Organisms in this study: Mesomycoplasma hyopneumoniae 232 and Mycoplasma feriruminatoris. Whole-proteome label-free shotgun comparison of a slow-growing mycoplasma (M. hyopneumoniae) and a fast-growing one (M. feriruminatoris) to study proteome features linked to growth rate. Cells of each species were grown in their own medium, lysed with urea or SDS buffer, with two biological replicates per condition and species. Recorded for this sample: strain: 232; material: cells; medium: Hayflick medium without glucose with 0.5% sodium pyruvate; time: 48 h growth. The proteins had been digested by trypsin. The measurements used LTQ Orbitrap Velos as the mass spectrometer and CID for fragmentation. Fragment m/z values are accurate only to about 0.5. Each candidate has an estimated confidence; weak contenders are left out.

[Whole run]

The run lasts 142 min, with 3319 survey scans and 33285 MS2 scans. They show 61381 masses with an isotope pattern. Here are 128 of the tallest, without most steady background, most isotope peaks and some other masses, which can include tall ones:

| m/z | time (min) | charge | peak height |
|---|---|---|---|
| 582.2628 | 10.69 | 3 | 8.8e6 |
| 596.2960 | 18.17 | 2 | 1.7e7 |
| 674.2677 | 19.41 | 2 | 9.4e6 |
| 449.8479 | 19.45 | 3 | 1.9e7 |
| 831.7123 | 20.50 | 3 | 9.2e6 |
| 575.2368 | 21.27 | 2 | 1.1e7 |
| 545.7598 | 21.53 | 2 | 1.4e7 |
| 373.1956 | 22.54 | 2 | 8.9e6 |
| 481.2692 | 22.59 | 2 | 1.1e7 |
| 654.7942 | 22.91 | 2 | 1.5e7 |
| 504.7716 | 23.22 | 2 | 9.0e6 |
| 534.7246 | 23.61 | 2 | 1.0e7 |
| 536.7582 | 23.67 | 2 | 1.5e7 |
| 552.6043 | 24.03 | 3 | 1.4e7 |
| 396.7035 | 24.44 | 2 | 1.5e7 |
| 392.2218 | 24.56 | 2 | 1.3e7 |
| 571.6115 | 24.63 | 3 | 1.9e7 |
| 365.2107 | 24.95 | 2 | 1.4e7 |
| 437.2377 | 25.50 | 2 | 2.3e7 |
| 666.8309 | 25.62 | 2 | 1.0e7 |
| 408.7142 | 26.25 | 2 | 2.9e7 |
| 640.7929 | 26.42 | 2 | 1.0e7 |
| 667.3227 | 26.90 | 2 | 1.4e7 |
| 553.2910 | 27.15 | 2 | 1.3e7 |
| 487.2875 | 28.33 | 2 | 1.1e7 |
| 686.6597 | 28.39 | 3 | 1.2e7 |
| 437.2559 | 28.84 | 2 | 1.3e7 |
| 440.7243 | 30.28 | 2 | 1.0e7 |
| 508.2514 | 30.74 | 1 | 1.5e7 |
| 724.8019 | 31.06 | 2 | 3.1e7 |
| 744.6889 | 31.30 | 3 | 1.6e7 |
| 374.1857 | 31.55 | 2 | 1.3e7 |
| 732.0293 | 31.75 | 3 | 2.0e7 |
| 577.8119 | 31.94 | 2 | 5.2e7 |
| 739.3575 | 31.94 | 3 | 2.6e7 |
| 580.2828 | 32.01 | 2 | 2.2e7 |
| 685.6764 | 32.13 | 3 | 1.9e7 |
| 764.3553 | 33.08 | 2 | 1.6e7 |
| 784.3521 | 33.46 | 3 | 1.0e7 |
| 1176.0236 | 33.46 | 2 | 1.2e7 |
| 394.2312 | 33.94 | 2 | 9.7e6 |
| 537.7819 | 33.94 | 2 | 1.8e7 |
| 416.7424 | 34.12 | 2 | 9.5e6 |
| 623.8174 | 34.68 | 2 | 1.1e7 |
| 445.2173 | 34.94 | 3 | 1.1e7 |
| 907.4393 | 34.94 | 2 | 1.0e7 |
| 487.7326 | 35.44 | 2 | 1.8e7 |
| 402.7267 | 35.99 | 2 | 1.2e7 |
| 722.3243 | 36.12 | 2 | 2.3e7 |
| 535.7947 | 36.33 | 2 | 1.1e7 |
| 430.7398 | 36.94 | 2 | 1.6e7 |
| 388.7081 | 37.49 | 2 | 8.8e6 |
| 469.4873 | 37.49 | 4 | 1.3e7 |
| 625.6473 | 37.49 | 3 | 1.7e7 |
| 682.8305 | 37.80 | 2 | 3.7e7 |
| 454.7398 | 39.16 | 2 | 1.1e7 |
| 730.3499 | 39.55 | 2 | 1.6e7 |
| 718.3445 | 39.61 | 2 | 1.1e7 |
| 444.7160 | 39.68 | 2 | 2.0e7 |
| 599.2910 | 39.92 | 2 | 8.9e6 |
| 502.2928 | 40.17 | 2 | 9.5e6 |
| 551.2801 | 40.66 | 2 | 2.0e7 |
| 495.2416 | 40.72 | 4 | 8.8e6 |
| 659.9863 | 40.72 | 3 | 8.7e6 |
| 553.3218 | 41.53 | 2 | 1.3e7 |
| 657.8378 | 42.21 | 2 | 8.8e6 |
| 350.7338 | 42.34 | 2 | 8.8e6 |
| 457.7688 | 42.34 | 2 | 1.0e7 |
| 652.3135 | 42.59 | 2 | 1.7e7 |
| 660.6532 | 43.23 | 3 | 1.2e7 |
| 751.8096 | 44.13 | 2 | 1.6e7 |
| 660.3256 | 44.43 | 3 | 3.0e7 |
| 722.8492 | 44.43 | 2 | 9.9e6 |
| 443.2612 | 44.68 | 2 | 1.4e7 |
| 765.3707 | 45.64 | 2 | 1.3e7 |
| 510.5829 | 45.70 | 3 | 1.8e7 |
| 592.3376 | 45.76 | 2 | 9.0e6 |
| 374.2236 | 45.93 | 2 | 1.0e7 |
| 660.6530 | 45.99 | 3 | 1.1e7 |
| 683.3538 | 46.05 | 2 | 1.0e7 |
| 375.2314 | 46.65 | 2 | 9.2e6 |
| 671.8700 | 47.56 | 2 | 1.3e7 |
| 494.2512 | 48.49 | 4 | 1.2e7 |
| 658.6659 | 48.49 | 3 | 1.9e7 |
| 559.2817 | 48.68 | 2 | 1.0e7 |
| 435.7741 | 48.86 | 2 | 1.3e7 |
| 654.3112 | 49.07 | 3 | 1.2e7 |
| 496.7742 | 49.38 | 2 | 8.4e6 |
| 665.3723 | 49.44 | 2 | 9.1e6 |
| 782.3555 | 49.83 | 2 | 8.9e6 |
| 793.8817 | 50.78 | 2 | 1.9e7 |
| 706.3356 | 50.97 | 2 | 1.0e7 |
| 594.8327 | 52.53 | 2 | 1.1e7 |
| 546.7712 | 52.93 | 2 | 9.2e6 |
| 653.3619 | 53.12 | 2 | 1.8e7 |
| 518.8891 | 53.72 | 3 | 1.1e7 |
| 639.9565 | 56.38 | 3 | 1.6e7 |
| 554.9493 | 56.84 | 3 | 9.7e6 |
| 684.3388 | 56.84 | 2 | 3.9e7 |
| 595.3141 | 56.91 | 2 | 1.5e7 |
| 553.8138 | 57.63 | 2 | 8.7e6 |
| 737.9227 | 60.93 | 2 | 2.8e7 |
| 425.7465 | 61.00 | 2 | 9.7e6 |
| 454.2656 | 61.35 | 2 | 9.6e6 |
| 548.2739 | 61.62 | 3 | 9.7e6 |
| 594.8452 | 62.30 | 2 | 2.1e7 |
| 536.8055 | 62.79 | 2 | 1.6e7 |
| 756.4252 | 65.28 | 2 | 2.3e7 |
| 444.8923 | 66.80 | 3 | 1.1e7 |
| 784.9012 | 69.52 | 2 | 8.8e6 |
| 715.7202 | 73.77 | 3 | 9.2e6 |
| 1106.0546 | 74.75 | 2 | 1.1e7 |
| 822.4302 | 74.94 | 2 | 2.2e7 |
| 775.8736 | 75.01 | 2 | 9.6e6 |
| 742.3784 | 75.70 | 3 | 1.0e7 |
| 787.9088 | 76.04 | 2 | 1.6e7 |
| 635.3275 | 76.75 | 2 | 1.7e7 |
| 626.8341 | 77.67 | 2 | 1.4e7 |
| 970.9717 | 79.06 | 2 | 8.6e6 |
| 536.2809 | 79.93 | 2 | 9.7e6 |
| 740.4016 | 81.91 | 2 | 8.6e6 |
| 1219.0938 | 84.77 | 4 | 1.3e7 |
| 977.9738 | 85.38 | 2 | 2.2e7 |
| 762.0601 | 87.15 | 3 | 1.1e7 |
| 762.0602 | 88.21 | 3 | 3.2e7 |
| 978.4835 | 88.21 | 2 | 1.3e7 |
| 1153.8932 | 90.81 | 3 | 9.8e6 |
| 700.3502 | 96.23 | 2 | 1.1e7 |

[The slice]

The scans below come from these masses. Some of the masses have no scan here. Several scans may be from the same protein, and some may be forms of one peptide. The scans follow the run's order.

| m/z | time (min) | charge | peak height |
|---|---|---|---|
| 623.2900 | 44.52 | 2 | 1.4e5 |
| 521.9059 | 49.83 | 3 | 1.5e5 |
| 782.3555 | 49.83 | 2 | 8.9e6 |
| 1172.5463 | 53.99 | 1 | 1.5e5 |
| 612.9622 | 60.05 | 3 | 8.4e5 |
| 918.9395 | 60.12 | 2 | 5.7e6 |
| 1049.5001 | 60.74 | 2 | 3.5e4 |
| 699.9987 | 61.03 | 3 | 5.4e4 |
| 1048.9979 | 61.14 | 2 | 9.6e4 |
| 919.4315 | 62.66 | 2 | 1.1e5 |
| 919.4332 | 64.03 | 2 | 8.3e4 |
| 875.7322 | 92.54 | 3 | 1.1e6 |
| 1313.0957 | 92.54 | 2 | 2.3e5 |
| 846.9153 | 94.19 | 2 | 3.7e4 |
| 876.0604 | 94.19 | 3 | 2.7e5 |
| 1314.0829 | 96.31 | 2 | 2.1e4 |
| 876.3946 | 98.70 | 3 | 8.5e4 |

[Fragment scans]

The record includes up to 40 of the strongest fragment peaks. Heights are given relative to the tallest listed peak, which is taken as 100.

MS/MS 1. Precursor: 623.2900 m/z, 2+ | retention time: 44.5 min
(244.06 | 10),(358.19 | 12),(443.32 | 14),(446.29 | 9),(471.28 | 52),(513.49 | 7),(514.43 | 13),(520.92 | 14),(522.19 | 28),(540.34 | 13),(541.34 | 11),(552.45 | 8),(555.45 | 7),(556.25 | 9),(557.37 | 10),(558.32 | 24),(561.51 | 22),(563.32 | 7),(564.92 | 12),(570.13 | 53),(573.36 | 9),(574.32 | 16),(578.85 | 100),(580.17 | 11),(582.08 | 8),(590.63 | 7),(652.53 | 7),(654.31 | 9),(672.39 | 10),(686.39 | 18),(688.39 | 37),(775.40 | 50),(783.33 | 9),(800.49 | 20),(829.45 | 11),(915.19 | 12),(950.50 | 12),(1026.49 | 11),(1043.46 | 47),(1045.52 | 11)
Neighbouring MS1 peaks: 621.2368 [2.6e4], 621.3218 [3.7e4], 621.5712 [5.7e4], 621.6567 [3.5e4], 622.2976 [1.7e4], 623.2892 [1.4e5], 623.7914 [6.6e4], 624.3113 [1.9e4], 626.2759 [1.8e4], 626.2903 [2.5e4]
Potential peptides:
* DQNLSNQDQLA	99%
Protein: Uncharacterized protein (mhp493, Q600G2, Mesomycoplasma hyopneumoniae)
Assignments:
(244.06 | 10) b2,(358.19 | 12) b3,(443.32 | 14) a4,(446.29 | 9) y4,(471.28 | 52) b4,(513.49 | 7) ?,(514.43 | 13) ?,(520.92 | 14) ?,(522.19 | 28) ?,(540.34 | 13) b5-H2O,(541.34 | 11) ?,(552.45 | 8) ?,(555.45 | 7) ?,(556.25 | 9) ?,(557.37 | 10) ?,(558.32 | 24) b5,(561.51 | 22) ?,(563.32 | 7) ?,(564.92 | 12) ?,(570.13 | 53) ?,(573.36 | 9) ?,(574.32 | 16) y5,(578.85 | 100) ?,(580.17 | 11) ?,(582.08 | 8) ?,(590.63 | 7) ?,(652.53 | 7) ?,(654.31 | 9) b6-H2O,(672.39 | 10) b6,(686.39 | 18) ?,(688.39 | 37) y6,(775.40 | 50) y7,(783.33 | 9) b7-NH3,(800.49 | 20) b7,(829.45 | 11) ?,(915.19 | 12) ?,(950.50 | 12) ?,(1026.49 | 11) b9-NH3,(1043.46 | 47) b9,(1045.52 | 11) ?

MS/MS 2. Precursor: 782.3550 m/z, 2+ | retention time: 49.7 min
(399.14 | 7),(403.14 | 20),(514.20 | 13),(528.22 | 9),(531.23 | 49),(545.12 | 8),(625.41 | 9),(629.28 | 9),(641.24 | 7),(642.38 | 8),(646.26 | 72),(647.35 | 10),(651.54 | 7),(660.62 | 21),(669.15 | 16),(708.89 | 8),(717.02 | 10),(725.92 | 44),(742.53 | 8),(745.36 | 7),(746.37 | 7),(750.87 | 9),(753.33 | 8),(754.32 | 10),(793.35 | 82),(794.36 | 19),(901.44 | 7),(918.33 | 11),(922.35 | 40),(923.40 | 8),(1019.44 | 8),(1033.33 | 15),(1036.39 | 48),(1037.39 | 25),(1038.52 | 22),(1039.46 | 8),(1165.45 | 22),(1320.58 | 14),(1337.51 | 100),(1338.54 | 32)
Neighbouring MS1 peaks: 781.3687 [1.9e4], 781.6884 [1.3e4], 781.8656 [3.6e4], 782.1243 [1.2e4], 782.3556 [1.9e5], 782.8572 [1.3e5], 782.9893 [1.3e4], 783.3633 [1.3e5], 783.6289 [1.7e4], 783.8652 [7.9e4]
Potential peptides:
* IIGDENEFDQNNR	99%
Protein: Uncharacterized protein (mhp493, Q600G2, Mesomycoplasma hyopneumoniae)
Assignments:
(399.14 | 7) b4,(403.14 | 20) y3,(514.20 | 13) y4-NH3,(528.22 | 9) b5,(531.23 | 49) y4,(545.12 | 8) ?,(625.41 | 9) ?,(629.28 | 9) y5-NH3,(641.24 | 7) y10^2,(642.38 | 8) b6,(646.26 | 72) y5,(647.35 | 10) y5 M+1,(651.54 | 7) ?,(660.62 | 21) ?,(669.15 | 16) y11^2,(708.89 | 8) ?,(717.02 | 10) ?,(725.92 | 44) y12^2,(742.53 | 8) ?,(745.36 | 7) ?,(746.37 | 7) ?,(750.87 | 9) ?,(753.33 | 8) b7-H2O,(754.32 | 10) b7-NH3,(793.35 | 82) y6,(794.36 | 19) y6 M+1,(901.44 | 7) b8-NH3,(918.33 | 11) b8,(922.35 | 40) y7,(923.40 | 8) y7 M+1,(1019.44 | 8) y8-NH3,(1033.33 | 15) b9,(1036.39 | 48) y8,(1037.39 | 25) y8 M+1,(1038.52 | 22) ?,(1039.46 | 8) ?,(1165.45 | 22) y9,(1320.58 | 14) ?,(1337.51 | 100) y11,(1338.54 | 32) y11 M+1

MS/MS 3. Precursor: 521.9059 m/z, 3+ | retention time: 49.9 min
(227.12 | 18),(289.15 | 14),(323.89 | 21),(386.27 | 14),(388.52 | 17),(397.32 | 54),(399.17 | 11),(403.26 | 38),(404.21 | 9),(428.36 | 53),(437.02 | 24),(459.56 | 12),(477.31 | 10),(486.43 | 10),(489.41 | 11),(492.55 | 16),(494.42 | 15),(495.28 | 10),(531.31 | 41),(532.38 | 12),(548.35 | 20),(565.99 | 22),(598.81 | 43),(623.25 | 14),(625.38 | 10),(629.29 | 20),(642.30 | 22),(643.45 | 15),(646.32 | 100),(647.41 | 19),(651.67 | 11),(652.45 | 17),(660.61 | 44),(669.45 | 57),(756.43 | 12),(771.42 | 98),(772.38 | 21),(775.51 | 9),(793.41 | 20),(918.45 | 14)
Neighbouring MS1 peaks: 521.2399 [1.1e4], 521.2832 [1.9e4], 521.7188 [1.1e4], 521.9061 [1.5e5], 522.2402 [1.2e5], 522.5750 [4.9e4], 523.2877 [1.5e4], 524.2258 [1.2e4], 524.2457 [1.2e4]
The same neutral mass as scan 2, in a different charge state and at about the same time. Recurring here: that scan's b4, b6, b8, y3, y4, y5, y6 and y11^2.
Potential peptides:
* IIGDENEFDQNNR	99%
Protein: Uncharacterized protein (mhp493, Q600G2, Mesomycoplasma hyopneumoniae)
Assignments:
(227.12 | 18) b2,(289.15 | 14) y2,(323.89 | 21) y5^2,(386.27 | 14) b7^2 or y3-NH3,(388.52 | 17) ?,(397.32 | 54) y6^2,(399.17 | 11) b4,(403.26 | 38) y3,(404.21 | 9) y3 M+1,(428.36 | 53) ?,(437.02 | 24) ?,(459.56 | 12) ?,(477.31 | 10) ?,(486.43 | 10) ?,(489.41 | 11) ?,(492.55 | 16) ?,(494.42 | 15) ?,(495.28 | 10) ?,(531.31 | 41) y4,(532.38 | 12) y4 M+1,(548.35 | 20) ?,(565.99 | 22) ?,(598.81 | 43) ?,(623.25 | 14) ?,(625.38 | 10) ?,(629.29 | 20) y5-NH3 or b11-H2O^2,(642.30 | 22) b6,(643.45 | 15) ?,(646.32 | 100) y5,(647.41 | 19) y5 M+1,(651.67 | 11) ?,(652.45 | 17) ?,(660.61 | 44) ?,(669.45 | 57) y11^2,(756.43 | 12) ?,(771.42 | 98) b7,(772.38 | 21) b7 M+1,(775.51 | 9) ?,(793.41 | 20) y6,(918.45 | 14) b8

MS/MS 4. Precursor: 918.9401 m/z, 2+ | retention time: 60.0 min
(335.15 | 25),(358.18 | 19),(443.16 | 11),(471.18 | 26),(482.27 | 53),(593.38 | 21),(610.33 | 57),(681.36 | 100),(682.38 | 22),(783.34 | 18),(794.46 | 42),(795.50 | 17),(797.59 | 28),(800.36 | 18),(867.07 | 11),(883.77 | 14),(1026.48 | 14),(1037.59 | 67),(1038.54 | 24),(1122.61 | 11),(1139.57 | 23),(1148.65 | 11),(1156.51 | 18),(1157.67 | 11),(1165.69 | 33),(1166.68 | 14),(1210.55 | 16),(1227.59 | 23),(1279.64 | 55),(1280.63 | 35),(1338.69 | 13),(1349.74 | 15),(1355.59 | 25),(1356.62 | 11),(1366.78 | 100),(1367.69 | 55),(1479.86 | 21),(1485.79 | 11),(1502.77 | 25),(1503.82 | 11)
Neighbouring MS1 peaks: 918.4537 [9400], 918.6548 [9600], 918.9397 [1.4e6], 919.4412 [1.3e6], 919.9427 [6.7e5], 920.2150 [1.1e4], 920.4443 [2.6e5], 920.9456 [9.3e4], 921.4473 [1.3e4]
Compared with scan 1, this peptide measures about 591.30 Da heavier. Shared peaks include scan 1's b3, b4 and b7. Moved by the same mass: that scan's y4 to 1037.59 (y9 here), y5 to 1165.69 (y10 here), y6 to 1279.64 (y11 here), y7 to 1366.78 (y12 here).
Potential peptides:
* DQNLSNQDQLAQFSTK	99%
Protein: Uncharacterized protein (mhp493, Q600G2, Mesomycoplasma hyopneumoniae)
Assignments:
(335.15 | 25) y3,(358.18 | 19) b3,(443.16 | 11) a4,(471.18 | 26) b4,(482.27 | 53) y4,(593.38 | 21) y5-NH3,(610.33 | 57) y5,(681.36 | 100) y6,(682.38 | 22) y6 M+1,(783.34 | 18) b7-NH3,(794.46 | 42) y7,(795.50 | 17) y7 M+1,(797.59 | 28) y14^2,(800.36 | 18) b7,(867.07 | 11) ?,(883.77 | 14) ?,(1026.48 | 14) b9-NH3,(1037.59 | 67) y9,(1038.54 | 24) y9 M+1,(1122.61 | 11) ?,(1139.57 | 23) b10-NH3,(1148.65 | 11) y10-NH3,(1156.51 | 18) b10,(1157.67 | 11) b10 M+1,(1165.69 | 33) y10,(1166.68 | 14) y10 M+1,(1210.55 | 16) b11-NH3,(1227.59 | 23) b11,(1279.64 | 55) y11,(1280.63 | 35) y11 M+1,(1338.69 | 13) b12-NH3,(1349.74 | 15) y12-NH3,(1355.59 | 25) b12,(1356.62 | 11) b12 M+1,(1366.78 | 100) y12,(1367.69 | 55) y12 M+1,(1479.86 | 21) y13,(1485.79 | 11) ?,(1502.77 | 25) b13,(1503.82 | 11) b13 M+1

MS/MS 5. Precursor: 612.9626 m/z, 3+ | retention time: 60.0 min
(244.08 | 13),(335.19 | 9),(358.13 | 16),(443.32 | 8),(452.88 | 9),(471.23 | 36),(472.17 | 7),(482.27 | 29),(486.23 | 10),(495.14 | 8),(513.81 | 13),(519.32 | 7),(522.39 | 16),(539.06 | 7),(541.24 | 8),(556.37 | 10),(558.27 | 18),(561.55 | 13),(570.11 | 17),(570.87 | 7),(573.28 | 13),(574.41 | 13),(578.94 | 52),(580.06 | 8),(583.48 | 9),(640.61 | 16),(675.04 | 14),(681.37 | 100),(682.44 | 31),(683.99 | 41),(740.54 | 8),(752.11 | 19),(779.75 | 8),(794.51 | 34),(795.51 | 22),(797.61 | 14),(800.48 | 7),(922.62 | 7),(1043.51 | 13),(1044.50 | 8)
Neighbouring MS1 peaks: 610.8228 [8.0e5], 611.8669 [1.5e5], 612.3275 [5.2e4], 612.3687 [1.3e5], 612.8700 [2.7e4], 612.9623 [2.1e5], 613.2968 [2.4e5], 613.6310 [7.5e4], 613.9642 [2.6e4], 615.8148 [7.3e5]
The same neutral mass as scan 4, in a different charge state and at about the same time. The peaks in common include scan 4's b3, b4, b7, y3, y4, y6, y7 and y14^2.
Potential peptides:
* DQNLSNQDQLAQFSTK	99%
Protein: Uncharacterized protein (mhp493, Q600G2, Mesomycoplasma hyopneumoniae)
Assignments:
(244.08 | 13) b2,(335.19 | 9) y3,(358.13 | 16) b3,(443.32 | 8) ?,(452.88 | 9) y8-H2O^2,(471.23 | 36) b4,(472.17 | 7) b4 M+1,(482.27 | 29) y4,(486.23 | 10) ?,(495.14 | 8) ?,(513.81 | 13) ?,(519.32 | 7) y9^2,(522.39 | 16) b9^2,(539.06 | 7) ?,(541.24 | 8) b5-NH3,(556.37 | 10) ?,(558.27 | 18) b5,(561.55 | 13) ?,(570.11 | 17) ?,(570.87 | 7) ?,(573.28 | 13) ?,(574.41 | 13) ?,(578.94 | 52) b10^2,(580.06 | 8) ?,(583.48 | 9) y10^2,(640.61 | 16) y11^2,(675.04 | 14) y12-H2O^2,(681.37 | 100) y6,(682.44 | 31) y6 M+1,(683.99 | 41) y12^2,(740.54 | 8) y13^2,(752.11 | 19) b13^2,(779.75 | 8) ?,(794.51 | 34) y7,(795.51 | 22) ?,(797.61 | 14) y14^2,(800.48 | 7) b7,(922.62 | 7) y8,(1043.51 | 13) b9,(1044.50 | 8) b9 M+1

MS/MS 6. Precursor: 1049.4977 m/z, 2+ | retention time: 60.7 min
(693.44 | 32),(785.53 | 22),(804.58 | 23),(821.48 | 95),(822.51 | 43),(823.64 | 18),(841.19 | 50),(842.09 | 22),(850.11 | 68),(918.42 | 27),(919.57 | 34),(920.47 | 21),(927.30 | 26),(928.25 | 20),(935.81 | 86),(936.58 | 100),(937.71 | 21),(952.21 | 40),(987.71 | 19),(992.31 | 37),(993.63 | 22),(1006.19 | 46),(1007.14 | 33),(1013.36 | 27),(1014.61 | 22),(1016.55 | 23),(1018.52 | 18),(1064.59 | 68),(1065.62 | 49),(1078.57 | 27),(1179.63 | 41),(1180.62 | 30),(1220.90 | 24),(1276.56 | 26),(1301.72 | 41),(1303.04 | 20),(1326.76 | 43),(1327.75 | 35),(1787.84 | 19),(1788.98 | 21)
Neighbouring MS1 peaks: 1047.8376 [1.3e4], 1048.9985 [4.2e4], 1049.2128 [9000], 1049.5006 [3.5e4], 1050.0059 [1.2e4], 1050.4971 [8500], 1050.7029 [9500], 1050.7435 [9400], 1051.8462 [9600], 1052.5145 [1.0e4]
Potential peptides:
* IIGDENEFDQN[Deamidated]NRLQYK at M+1	90%
Protein: Uncharacterized protein (mhp493, Q600G2, Mesomycoplasma hyopneumoniae)
Assignments:
(693.44 | 32) ?,(785.53 | 22) y12^2,(804.58 | 23) ?,(821.48 | 95) y6,(822.51 | 43) y6 M+1,(823.64 | 18) ?,(841.19 | 50) ?,(842.09 | 22) ?,(850.11 | 68) y13^2,(918.42 | 27) b8,(919.57 | 34) ?,(920.47 | 21) ?,(927.30 | 26) ?,(928.25 | 20) ?,(935.81 | 86) y15^2,(936.58 | 100) y7,(937.71 | 21) y7 M+1,(952.21 | 40) ?,(987.71 | 19) ?,(992.31 | 37) ?,(993.63 | 22) ?,(1006.19 | 46) ?,(1007.14 | 33) ?,(1013.36 | 27) ?,(1014.61 | 22) ?,(1016.55 | 23) b9-NH3,(1018.52 | 18) ?,(1064.59 | 68) y8,(1065.62 | 49) y8 M+1,(1078.57 | 27) ?,(1179.63 | 41) y9,(1180.62 | 30) y9 M+1,(1220.90 | 24) ?,(1276.56 | 26) b11,(1301.72 | 41) ?,(1303.04 | 20) ?,(1326.76 | 43) y10,(1327.75 | 35) y10 M+1,(1787.84 | 19) b15,(1788.98 | 21) b15 M+1

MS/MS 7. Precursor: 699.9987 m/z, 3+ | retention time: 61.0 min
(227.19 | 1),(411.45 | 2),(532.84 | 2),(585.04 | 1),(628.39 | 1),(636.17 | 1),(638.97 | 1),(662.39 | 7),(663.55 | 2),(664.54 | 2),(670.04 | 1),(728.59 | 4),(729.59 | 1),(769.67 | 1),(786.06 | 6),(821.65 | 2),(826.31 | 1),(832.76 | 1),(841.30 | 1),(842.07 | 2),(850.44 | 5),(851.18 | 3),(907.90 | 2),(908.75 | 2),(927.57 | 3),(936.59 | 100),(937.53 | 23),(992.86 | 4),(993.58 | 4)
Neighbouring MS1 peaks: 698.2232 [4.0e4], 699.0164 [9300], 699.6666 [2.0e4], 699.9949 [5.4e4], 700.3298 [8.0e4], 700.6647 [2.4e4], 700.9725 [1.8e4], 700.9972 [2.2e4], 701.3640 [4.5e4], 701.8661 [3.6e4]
Potential peptides:
* IIGDENEFDQN[Deamidated]N[Deamidated]RLQYK	40%
* IIGDEN[Deamidated]EFDQ[Deamidated]NNRLQYK	30%
* IIGDENEFDQN[Deamidated]NRLQ[Deamidated]YK	15%
* IIGDENEFDQNN[Deamidated]RLQ[Deamidated]YK	5%
The site of the modification is ambiguous.
Protein: Uncharacterized protein (mhp493, Q600G2, Mesomycoplasma hyopneumoniae)
Assignments (first sequence):
(227.19 | 1) ?,(411.45 | 2) ?,(532.84 | 2) ?,(585.04 | 1) ?,(628.39 | 1) ?,(636.17 | 1) ?,(638.97 | 1) ?,(662.39 | 7) y16^3,(663.55 | 2) ?,(664.54 | 2) ?,(670.04 | 1) ?,(728.59 | 4) ?,(729.59 | 1) ?,(769.67 | 1) ?,(786.06 | 6) y12^2,(821.65 | 2) ?,(826.31 | 1) ?,(832.76 | 1) ?,(841.30 | 1) ?,(842.07 | 2) ?,(850.44 | 5) y13^2,(851.18 | 3) ?,(907.90 | 2) y14^2,(908.75 | 2) ?,(927.57 | 3) y15-H2O^2,(936.59 | 100) y15^2,(937.53 | 23) ?,(992.86 | 4) y16^2,(993.58 | 4) ?

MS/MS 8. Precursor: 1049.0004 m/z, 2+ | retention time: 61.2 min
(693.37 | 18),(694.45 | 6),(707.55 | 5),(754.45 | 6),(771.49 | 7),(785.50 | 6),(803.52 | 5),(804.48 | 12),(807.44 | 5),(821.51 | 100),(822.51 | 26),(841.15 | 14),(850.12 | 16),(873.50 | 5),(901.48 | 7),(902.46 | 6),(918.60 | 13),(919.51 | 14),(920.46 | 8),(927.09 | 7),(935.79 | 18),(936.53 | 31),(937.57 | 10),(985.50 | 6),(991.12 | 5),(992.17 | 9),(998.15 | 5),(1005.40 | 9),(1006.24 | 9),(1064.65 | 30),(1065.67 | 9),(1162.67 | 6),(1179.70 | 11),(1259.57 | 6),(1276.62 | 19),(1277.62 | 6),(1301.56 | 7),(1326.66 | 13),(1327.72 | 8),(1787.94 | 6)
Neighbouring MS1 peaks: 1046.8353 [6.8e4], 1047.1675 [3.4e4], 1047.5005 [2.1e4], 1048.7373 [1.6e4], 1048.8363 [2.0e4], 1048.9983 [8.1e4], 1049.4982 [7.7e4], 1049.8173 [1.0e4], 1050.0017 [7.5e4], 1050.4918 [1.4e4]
Relative to scan 3, this peptide measures about 533.29 Da heavier. Shared peaks include that scan's b7. Shifted by that mass: that scan's y3 to 936.53 (y7 here), y4 to 1064.65 (y8 here), y5 to 1179.70 (y9 here), y6 to 1326.66 (y10 here).
Potential peptides:
* IIGDENEFDQN[Deamidated]NRLQYK	98%
Protein: Uncharacterized protein (mhp493, Q600G2, Mesomycoplasma hyopneumoniae)
Assignments:
(693.37 | 18) ?,(694.45 | 6) ?,(707.55 | 5) y5,(754.45 | 6) b7-NH3,(771.49 | 7) b7,(785.50 | 6) y12^2,(803.52 | 5) y6-H2O,(804.48 | 12) y6-NH3,(807.44 | 5) ?,(821.51 | 100) y6,(822.51 | 26) y6 M+1,(841.15 | 14) y13-H2O^2,(850.12 | 16) y13^2,(873.50 | 5) ?,(901.48 | 7) b8-NH3,(902.46 | 6) ?,(918.60 | 13) b8 or y7-H2O,(919.51 | 14) y7-NH3,(920.46 | 8) y7-NH3 M+1,(927.09 | 7) y15-H2O^2,(935.79 | 18) ?,(936.53 | 31) y7,(937.57 | 10) y7 M+1,(985.50 | 6) ?,(991.12 | 5) ?,(992.17 | 9) ?,(998.15 | 5) ?,(1005.40 | 9) ?,(1006.24 | 9) ?,(1064.65 | 30) y8,(1065.67 | 9) y8 M+1,(1162.67 | 6) y9-NH3,(1179.70 | 11) y9,(1259.57 | 6) b11-NH3,(1276.62 | 19) b11,(1277.62 | 6) b11 M+1,(1301.56 | 7) ?,(1326.66 | 13) y10,(1327.72 | 8) y10 M+1,(1787.94 | 6) b15

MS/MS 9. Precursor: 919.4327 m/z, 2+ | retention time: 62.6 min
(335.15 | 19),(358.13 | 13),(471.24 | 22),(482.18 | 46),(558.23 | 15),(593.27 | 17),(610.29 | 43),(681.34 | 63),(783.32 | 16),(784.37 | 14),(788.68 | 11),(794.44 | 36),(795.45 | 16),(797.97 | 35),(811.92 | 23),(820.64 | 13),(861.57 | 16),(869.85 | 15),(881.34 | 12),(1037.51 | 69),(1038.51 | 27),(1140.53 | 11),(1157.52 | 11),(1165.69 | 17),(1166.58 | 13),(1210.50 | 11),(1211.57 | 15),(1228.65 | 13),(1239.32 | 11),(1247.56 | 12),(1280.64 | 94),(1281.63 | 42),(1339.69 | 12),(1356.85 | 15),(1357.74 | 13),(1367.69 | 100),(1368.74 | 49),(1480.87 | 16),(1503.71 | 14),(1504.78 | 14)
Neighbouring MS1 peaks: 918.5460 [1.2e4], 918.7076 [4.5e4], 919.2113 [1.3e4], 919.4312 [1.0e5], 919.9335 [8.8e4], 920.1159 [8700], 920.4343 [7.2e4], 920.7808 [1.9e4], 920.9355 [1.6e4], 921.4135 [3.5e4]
Compared with scan 5, this peptide measures about 0.98 Da heavier. Shared peaks include that scan's b3, b4, b5, y3, y4, y6, y7 and y14^2.
Potential peptides:
* DQNLSN[Deamidated]QDQLAQFSTK	60%
* DQNLSNQ[Deamidated]DQLAQFSTK	30%
The site of the modification is ambiguous.
Protein: Uncharacterized protein (mhp493, Q600G2, Mesomycoplasma hyopneumoniae)
Assignments (first sequence):
(335.15 | 19) y3,(358.13 | 13) b3,(471.24 | 22) b4,(482.18 | 46) y4,(558.23 | 15) b5,(593.27 | 17) y5-NH3,(610.29 | 43) y5,(681.34 | 63) y6,(783.32 | 16) b7-H2O,(784.37 | 14) ?,(788.68 | 11) ?,(794.44 | 36) y7,(795.45 | 16) y7 M+1,(797.97 | 35) y14^2,(811.92 | 23) ?,(820.64 | 13) ?,(861.57 | 16) ?,(869.85 | 15) ?,(881.34 | 12) ?,(1037.51 | 69) y9,(1038.51 | 27) y9 M+1,(1140.53 | 11) b10-NH3,(1157.52 | 11) b10,(1165.69 | 17) y10,(1166.58 | 13) y10 M+1,(1210.50 | 11) b11-H2O,(1211.57 | 15) b11-NH3,(1228.65 | 13) b11,(1239.32 | 11) ?,(1247.56 | 12) ?,(1280.64 | 94) y11,(1281.63 | 42) y11 M+1,(1339.69 | 12) ?,(1356.85 | 15) ?,(1357.74 | 13) ?,(1367.69 | 100) y12,(1368.74 | 49) y12 M+1,(1480.87 | 16) y13,(1503.71 | 14) b13,(1504.78 | 14) b13 M+1

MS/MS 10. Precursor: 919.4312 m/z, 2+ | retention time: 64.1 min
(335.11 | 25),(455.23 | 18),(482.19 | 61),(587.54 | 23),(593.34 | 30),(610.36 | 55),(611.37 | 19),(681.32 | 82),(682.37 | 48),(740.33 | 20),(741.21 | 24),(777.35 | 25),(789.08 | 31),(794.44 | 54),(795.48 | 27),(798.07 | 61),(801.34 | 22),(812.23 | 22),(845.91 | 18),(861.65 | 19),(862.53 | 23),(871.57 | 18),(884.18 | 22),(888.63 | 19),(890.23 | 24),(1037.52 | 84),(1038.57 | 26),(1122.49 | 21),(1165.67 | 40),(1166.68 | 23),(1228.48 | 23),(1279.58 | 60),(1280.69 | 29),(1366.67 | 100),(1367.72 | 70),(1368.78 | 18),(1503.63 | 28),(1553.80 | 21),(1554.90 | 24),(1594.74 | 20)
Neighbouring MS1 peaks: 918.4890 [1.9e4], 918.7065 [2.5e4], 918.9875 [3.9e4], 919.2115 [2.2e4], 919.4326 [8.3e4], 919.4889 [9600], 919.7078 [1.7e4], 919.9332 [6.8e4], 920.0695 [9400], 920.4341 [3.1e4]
Relative to scan 5, the neutral mass is about 0.98 Da heavier. The peaks in common include that scan's y3, y4, y6, y7, y13^2 and y14^2.
Potential peptides:
* DQN[Deamidated]LSNQDQLAQFSTK	80%
* DQNLSN[Deamidated]QDQLAQFSTK	10%
The site of the modification is ambiguous.
Protein: Uncharacterized protein (mhp493, Q600G2, Mesomycoplasma hyopneumoniae)
Assignments (first sequence):
(335.11 | 25) y3,(455.23 | 18) b4-NH3,(482.19 | 61) y4,(587.54 | 23) ?,(593.34 | 30) y5-NH3,(610.36 | 55) y5,(611.37 | 19) y5 M+1,(681.32 | 82) y6,(682.37 | 48) y6 M+1,(740.33 | 20) y13^2,(741.21 | 24) ?,(777.35 | 25) y7-NH3,(789.08 | 31) y14-H2O^2,(794.44 | 54) y7,(795.48 | 27) y7 M+1,(798.07 | 61) y14^2,(801.34 | 22) b7,(812.23 | 22) ?,(845.91 | 18) ?,(861.65 | 19) ?,(862.53 | 23) ?,(871.57 | 18) ?,(884.18 | 22) ?,(888.63 | 19) ?,(890.23 | 24) ?,(1037.52 | 84) y9,(1038.57 | 26) y9 M+1,(1122.49 | 21) ?,(1165.67 | 40) y10,(1166.68 | 23) y10 M+1,(1228.48 | 23) b11,(1279.58 | 60) y11,(1280.69 | 29) y11 M+1,(1366.67 | 100) y12,(1367.72 | 70) y12 M+1,(1368.78 | 18) ?,(1503.63 | 28) b13,(1553.80 | 21) ?,(1554.90 | 24) ?,(1594.74 | 20) y14

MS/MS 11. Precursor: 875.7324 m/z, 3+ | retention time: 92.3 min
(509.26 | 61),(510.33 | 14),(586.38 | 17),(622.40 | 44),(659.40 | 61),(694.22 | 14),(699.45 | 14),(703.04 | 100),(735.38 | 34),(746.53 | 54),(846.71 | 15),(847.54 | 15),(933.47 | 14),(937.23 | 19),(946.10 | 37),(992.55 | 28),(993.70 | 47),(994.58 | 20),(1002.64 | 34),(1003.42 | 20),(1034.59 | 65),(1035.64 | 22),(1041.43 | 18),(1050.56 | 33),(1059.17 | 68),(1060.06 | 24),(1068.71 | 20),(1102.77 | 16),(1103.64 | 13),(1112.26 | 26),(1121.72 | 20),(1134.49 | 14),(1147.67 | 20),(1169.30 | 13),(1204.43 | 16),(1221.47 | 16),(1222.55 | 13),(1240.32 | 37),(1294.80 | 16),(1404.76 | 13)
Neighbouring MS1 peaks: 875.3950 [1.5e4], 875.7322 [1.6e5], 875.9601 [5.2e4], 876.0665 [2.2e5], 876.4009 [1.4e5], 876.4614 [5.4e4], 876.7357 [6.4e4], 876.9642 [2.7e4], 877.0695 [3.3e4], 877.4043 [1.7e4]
Potential peptides:
* NSSNSGGSQNSNSPWEQEIISQFK	90%
Protein: Uncharacterized protein (mhp493, Q600G2, Mesomycoplasma hyopneumoniae)
Assignments:
(509.26 | 61) y4,(510.33 | 14) y4 M+1,(586.38 | 17) ?,(622.40 | 44) y5,(659.40 | 61) ?,(694.22 | 14) ?,(699.45 | 14) ?,(703.04 | 100) y11^2,(735.38 | 34) y6,(746.53 | 54) y12^2,(846.71 | 15) ?,(847.54 | 15) ?,(933.47 | 14) b10,(937.23 | 19) ?,(946.10 | 37) b18^2,(992.55 | 28) y8,(993.70 | 47) b19-H2O^2,(994.58 | 20) ?,(1002.64 | 34) b19^2,(1003.42 | 20) ?,(1034.59 | 65) ?,(1035.64 | 22) ?,(1041.43 | 18) ?,(1050.56 | 33) ?,(1059.17 | 68) b20^2,(1060.06 | 24) ?,(1068.71 | 20) y19^2,(1102.77 | 16) b21^2,(1103.64 | 13) ?,(1112.26 | 26) y20^2,(1121.72 | 20) y9,(1134.49 | 14) b12,(1147.67 | 20) ?,(1169.30 | 13) y21^2,(1204.43 | 16) ?,(1221.47 | 16) b13,(1222.55 | 13) b13 M+1,(1240.32 | 37) b23^2,(1294.80 | 16) ?,(1404.76 | 13) y11

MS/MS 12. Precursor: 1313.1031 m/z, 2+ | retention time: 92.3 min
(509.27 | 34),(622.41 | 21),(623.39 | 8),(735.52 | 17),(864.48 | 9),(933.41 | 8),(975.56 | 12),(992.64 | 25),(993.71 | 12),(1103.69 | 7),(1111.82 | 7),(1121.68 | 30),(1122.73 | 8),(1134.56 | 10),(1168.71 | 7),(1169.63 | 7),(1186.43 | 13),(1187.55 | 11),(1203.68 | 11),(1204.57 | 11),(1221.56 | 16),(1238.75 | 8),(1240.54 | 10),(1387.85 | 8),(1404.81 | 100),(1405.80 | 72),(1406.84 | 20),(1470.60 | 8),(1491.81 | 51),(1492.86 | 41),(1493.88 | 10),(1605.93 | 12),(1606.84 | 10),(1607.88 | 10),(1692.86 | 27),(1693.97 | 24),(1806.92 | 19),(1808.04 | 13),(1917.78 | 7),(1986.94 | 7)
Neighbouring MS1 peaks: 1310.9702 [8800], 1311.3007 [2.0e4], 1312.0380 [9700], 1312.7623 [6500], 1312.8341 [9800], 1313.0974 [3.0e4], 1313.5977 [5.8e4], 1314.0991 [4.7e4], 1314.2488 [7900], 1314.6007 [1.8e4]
Same neutral mass as scan 11, in a different charge state and at about the same time. The peaks in common include that scan's b12, b13, y4, y5, y6, y8, y9 and y11.
Potential peptides:
* NSSNSGGSQNSNSPWEQEIISQFK	90%
Protein: Uncharacterized protein (mhp493, Q600G2, Mesomycoplasma hyopneumoniae)
Assignments:
(509.27 | 34) y4,(622.41 | 21) y5,(623.39 | 8) y5 M+1,(735.52 | 17) y6,(864.48 | 9) y7,(933.41 | 8) b10,(975.56 | 12) y8-NH3,(992.64 | 25) y8,(993.71 | 12) y8 M+1,(1103.69 | 7) y9-H2O,(1111.82 | 7) ?,(1121.68 | 30) y9,(1122.73 | 8) y9 M+1,(1134.56 | 10) b12,(1168.71 | 7) ?,(1169.63 | 7) ?,(1186.43 | 13) ?,(1187.55 | 11) ?,(1203.68 | 11) y22-H2O^2 or b13-H2O,(1204.57 | 11) ?,(1221.56 | 16) b13,(1238.75 | 8) ?,(1240.54 | 10) ?,(1387.85 | 8) y11-NH3,(1404.81 | 100) y11,(1405.80 | 72) y11 M+1,(1406.84 | 20) ?,(1470.60 | 8) ?,(1491.81 | 51) y12,(1492.86 | 41) y12 M+1,(1493.88 | 10) ?,(1605.93 | 12) y13,(1606.84 | 10) y13 M+1,(1607.88 | 10) ?,(1692.86 | 27) y14,(1693.97 | 24) y14 M+1,(1806.92 | 19) y15,(1808.04 | 13) y15 M+1,(1917.78 | 7) ?,(1986.94 | 7) b19-NH3

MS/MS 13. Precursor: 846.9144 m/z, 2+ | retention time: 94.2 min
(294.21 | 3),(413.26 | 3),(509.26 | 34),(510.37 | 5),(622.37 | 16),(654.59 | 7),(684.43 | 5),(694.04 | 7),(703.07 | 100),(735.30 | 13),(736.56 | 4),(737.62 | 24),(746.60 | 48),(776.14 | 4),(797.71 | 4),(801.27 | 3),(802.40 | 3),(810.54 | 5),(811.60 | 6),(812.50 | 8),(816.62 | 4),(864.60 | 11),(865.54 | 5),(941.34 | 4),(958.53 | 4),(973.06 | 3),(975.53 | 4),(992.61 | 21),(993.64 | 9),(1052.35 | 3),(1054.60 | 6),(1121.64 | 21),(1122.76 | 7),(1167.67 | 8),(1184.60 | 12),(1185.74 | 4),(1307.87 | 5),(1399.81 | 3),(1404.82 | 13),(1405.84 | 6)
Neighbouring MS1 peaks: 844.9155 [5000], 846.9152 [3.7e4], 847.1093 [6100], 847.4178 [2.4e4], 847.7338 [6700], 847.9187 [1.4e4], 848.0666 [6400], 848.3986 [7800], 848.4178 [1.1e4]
Relative to scan 11, this peptide measures about 932.36 Da lighter. Recurring here: scan 11's y4, y5, y6, y8, y9, y11, y11^2 and y12^2.
Potential peptides:
* SNSPWEQEIISQFK	99%
Protein: Uncharacterized protein (mhp493, Q600G2, Mesomycoplasma hyopneumoniae)
Assignments:
(294.21 | 3) y2,(413.26 | 3) ?,(509.26 | 34) y4,(510.37 | 5) y4 M+1,(622.37 | 16) y5,(654.59 | 7) y10^2,(684.43 | 5) b6-NH3,(694.04 | 7) y11-H2O^2,(703.07 | 100) y11^2,(735.30 | 13) y6,(736.56 | 4) ?,(737.62 | 24) y12-H2O^2,(746.60 | 48) y12^2,(776.14 | 4) ?,(797.71 | 4) ?,(801.27 | 3) ?,(802.40 | 3) ?,(810.54 | 5) ?,(811.60 | 6) ?,(812.50 | 8) b7-NH3,(816.62 | 4) ?,(864.60 | 11) y7,(865.54 | 5) y7 M+1,(941.34 | 4) b8-NH3,(958.53 | 4) b8,(973.06 | 3) ?,(975.53 | 4) y8-NH3,(992.61 | 21) y8,(993.64 | 9) y8 M+1,(1052.35 | 3) ?,(1054.60 | 6) b9-NH3,(1121.64 | 21) y9,(1122.76 | 7) y9 M+1,(1167.67 | 8) b10-NH3,(1184.60 | 12) b10,(1185.74 | 4) b10 M+1,(1307.87 | 5) y10,(1399.81 | 3) b12,(1404.82 | 13) y11,(1405.84 | 6) y11 M+1

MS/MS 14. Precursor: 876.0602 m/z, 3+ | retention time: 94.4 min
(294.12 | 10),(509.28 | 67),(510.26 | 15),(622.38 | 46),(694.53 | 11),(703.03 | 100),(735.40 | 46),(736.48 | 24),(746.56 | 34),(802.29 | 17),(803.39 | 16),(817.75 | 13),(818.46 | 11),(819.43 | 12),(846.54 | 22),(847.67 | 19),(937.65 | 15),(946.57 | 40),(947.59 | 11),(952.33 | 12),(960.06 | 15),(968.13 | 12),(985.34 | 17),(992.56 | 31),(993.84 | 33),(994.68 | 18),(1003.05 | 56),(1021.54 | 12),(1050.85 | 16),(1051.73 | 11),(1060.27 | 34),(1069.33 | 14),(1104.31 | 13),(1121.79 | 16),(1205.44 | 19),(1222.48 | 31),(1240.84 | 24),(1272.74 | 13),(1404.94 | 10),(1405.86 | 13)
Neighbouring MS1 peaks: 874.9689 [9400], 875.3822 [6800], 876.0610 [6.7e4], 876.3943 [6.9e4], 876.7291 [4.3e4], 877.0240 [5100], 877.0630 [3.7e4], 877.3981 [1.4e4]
Potential peptides:
* NSSNSGGSQN[Deamidated]SNSPWEQEIISQFK	35%
* N[Deamidated]SSNSGGSQNSNSPWEQEIISQFK	30%
* NSSNSGGSQNSN[Deamidated]SPWEQEIISQFK	20%
* NSSN[Deamidated]SGGSQNSNSPWEQEIISQFK	10%
The site of the modification is ambiguous.
Protein: Uncharacterized protein (mhp493, Q600G2, Mesomycoplasma hyopneumoniae)
Assignments (first sequence):
(294.12 | 10) y2,(509.28 | 67) y4,(510.26 | 15) y4 M+1,(622.38 | 46) y5,(694.53 | 11) ?,(703.03 | 100) y11^2,(735.40 | 46) y6,(736.48 | 24) y6 M+1,(746.56 | 34) y12^2,(802.29 | 17) b9-NH3,(803.39 | 16) ?,(817.75 | 13) b16^2,(818.46 | 11) ?,(819.43 | 12) b9,(846.54 | 22) y7-H2O,(847.67 | 19) ?,(937.65 | 15) b18-H2O^2,(946.57 | 40) b18^2,(947.59 | 11) ?,(952.33 | 12) ?,(960.06 | 15) ?,(968.13 | 12) ?,(985.34 | 17) ?,(992.56 | 31) y8,(993.84 | 33) b19-H2O^2,(994.68 | 18) ?,(1003.05 | 56) b19^2,(1021.54 | 12) b11,(1050.85 | 16) ?,(1051.73 | 11) ?,(1060.27 | 34) ?,(1069.33 | 14) y19^2,(1104.31 | 13) ?,(1121.79 | 16) y9,(1205.44 | 19) b13-NH3,(1222.48 | 31) b13,(1240.84 | 24) b23^2,(1272.74 | 13) ?,(1404.94 | 10) ?,(1405.86 | 13) ?

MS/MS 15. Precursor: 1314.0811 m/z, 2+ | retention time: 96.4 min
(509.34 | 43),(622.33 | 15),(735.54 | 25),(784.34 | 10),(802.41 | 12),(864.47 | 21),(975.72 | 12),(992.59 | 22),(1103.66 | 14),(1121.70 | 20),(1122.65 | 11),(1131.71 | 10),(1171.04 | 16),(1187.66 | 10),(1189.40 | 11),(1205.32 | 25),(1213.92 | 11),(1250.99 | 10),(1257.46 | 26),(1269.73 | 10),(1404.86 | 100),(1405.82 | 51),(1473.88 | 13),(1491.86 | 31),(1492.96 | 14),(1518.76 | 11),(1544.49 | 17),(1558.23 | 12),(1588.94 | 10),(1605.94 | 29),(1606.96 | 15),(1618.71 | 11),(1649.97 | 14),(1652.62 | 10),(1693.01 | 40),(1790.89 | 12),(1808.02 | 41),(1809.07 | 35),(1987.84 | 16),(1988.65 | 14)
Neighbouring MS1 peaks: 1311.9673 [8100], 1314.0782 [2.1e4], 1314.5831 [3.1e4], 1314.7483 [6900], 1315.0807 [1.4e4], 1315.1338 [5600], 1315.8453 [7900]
Potential peptides:
* NSSN[Deamidated]SGGSQN[Deamidated]SNSPWEQEIISQFK	35%
* N[Deamidated]SSNSGGSQN[Deamidated]SNSPWEQEIISQFK	30%
* NSSN[Deamidated]SGGSQNSN[Deamidated]SPWEQEIISQFK	10%
* NSSNSGGSQ[Deamidated]N[Deamidated]SNSPWEQEIISQFK	10%
The site of the modification is ambiguous.
Protein: Uncharacterized protein (mhp493, Q600G2, Mesomycoplasma hyopneumoniae), if the peptide is right
Assignments (first sequence):
(509.34 | 43) y4,(622.33 | 15) y5,(735.54 | 25) y6,(784.34 | 10) ?,(802.41 | 12) b9-H2O,(864.47 | 21) y7,(975.72 | 12) ?,(992.59 | 22) y8,(1103.66 | 14) y9-H2O or y20-H2O^2,(1121.70 | 20) y9,(1122.65 | 11) y9 M+1,(1131.71 | 10) ?,(1171.04 | 16) ?,(1187.66 | 10) ?,(1189.40 | 11) ?,(1205.32 | 25) ?,(1213.92 | 11) y22^2,(1250.99 | 10) ?,(1257.46 | 26) y23^2,(1269.73 | 10) ?,(1404.86 | 100) y11,(1405.82 | 51) y11 M+1,(1473.88 | 13) y12-H2O,(1491.86 | 31) y12,(1492.96 | 14) y12 M+1,(1518.76 | 11) ?,(1544.49 | 17) ?,(1558.23 | 12) ?,(1588.94 | 10) y13-NH3,(1605.94 | 29) y13,(1606.96 | 15) y13 M+1,(1618.71 | 11) b16-NH3,(1649.97 | 14) ?,(1652.62 | 10) ?,(1693.01 | 40) y14,(1790.89 | 12) y15-NH3,(1808.02 | 41) y15,(1809.07 | 35) y15 M+1,(1987.84 | 16) b19-H2O,(1988.65 | 14) b19-H2O M+1

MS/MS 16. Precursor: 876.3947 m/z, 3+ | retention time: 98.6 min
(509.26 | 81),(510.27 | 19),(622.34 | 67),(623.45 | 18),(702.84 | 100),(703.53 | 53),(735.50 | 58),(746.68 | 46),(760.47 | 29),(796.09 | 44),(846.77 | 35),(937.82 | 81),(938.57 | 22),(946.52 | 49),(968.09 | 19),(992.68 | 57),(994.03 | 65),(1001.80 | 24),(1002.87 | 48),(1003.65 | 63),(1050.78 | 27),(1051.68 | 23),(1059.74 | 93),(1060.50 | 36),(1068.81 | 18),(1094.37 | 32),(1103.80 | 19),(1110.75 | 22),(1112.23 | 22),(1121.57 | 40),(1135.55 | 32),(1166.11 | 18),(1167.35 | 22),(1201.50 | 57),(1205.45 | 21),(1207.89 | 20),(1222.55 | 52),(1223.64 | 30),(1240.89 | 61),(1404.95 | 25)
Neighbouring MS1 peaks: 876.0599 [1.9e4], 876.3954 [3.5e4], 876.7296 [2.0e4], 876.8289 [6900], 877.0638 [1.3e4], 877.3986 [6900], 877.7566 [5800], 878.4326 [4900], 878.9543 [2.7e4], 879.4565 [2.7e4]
Potential peptides:
* N[Deamidated]SSNSGGSQNSNSPWEQEIISQFK at M+1	85%
* NSSNSGGSQ[Deamidated]NSNSPWEQEIISQFK at M+1	5%
Protein: Uncharacterized protein (mhp493, Q600G2, Mesomycoplasma hyopneumoniae)
Assignments (first sequence):
(509.26 | 81) y4,(510.27 | 19) y4 M+1,(622.34 | 67) y5,(623.45 | 18) y5 M+1,(702.84 | 100) ?,(703.53 | 53) ?,(735.50 | 58) y6,(746.68 | 46) y12^2,(760.47 | 29) ?,(796.09 | 44) ?,(846.77 | 35) y14^2,(937.82 | 81) ?,(938.57 | 22) ?,(946.52 | 49) b18^2,(968.09 | 19) y16^2,(992.68 | 57) y8,(994.03 | 65) b19-H2O^2,(1001.80 | 24) ?,(1002.87 | 48) b19^2,(1003.65 | 63) ?,(1050.78 | 27) b20-H2O^2,(1051.68 | 23) ?,(1059.74 | 93) b20^2,(1060.50 | 36) ?,(1068.81 | 18) y19^2,(1094.37 | 32) ?,(1103.80 | 19) ?,(1110.75 | 22) ?,(1112.23 | 22) y20^2,(1121.57 | 40) y9,(1135.55 | 32) b12,(1166.11 | 18) ?,(1167.35 | 22) b22^2,(1201.50 | 57) ?,(1205.45 | 21) b13-NH3,(1207.89 | 20) ?,(1222.55 | 52) b13,(1223.64 | 30) b13 M+1,(1240.89 | 61) b23^2,(1404.95 | 25) y11

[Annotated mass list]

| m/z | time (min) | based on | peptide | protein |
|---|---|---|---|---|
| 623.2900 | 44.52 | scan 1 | DQNLSNQDQLA | mhp493 |
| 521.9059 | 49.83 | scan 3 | IIGDENEFDQNNR | mhp493 |
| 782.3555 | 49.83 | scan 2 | IIGDENEFDQNNR | mhp493 |
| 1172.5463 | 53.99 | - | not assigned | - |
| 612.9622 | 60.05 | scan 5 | DQNLSNQDQLAQFSTK | mhp493 |
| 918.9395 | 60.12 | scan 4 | DQNLSNQDQLAQFSTK | mhp493 |
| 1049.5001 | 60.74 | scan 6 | IIGDENEFDQN[Deamidated]NRLQYK at M+1 | mhp493 |
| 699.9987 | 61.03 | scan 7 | IIGDENEFDQN[Deamidated]N[Deamidated]RLQYK (site uncertain) | mhp493 |
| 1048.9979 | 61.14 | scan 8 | IIGDENEFDQN[Deamidated]NRLQYK | mhp493 |
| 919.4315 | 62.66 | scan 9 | DQNLSN[Deamidated]QDQLAQFSTK (site uncertain) | mhp493 |
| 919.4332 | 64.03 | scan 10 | DQN[Deamidated]LSNQDQLAQFSTK (site uncertain) | mhp493 |
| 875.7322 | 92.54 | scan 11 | NSSNSGGSQNSNSPWEQEIISQFK | mhp493 |
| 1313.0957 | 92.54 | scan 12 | NSSNSGGSQNSNSPWEQEIISQFK | mhp493 |
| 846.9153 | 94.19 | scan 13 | SNSPWEQEIISQFK | mhp493 |
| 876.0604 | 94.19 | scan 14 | NSSNSGGSQN[Deamidated]SNSPWEQEIISQFK (site uncertain) | mhp493 |
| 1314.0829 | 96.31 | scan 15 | NSSN[Deamidated]SGGSQN[Deamidated]SNSPWEQEIISQFK (only a guess) | mhp493, if the peptide is right |
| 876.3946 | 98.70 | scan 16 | N[Deamidated]SSNSGGSQNSNSPWEQEIISQFK at M+1 | mhp493 |

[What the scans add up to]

- Scans 1, 2, 3, 4, 5, 6, 7, 8, 9, 10, 11, 12, 13, 14 and 16: 6 peptides of Uncharacterized protein (mhp493, Q600G2, Mesomycoplasma hyopneumoniae). These scans cover residues 767-806 and 811-827 of its 1879 residues. Scan 15 may belong here too.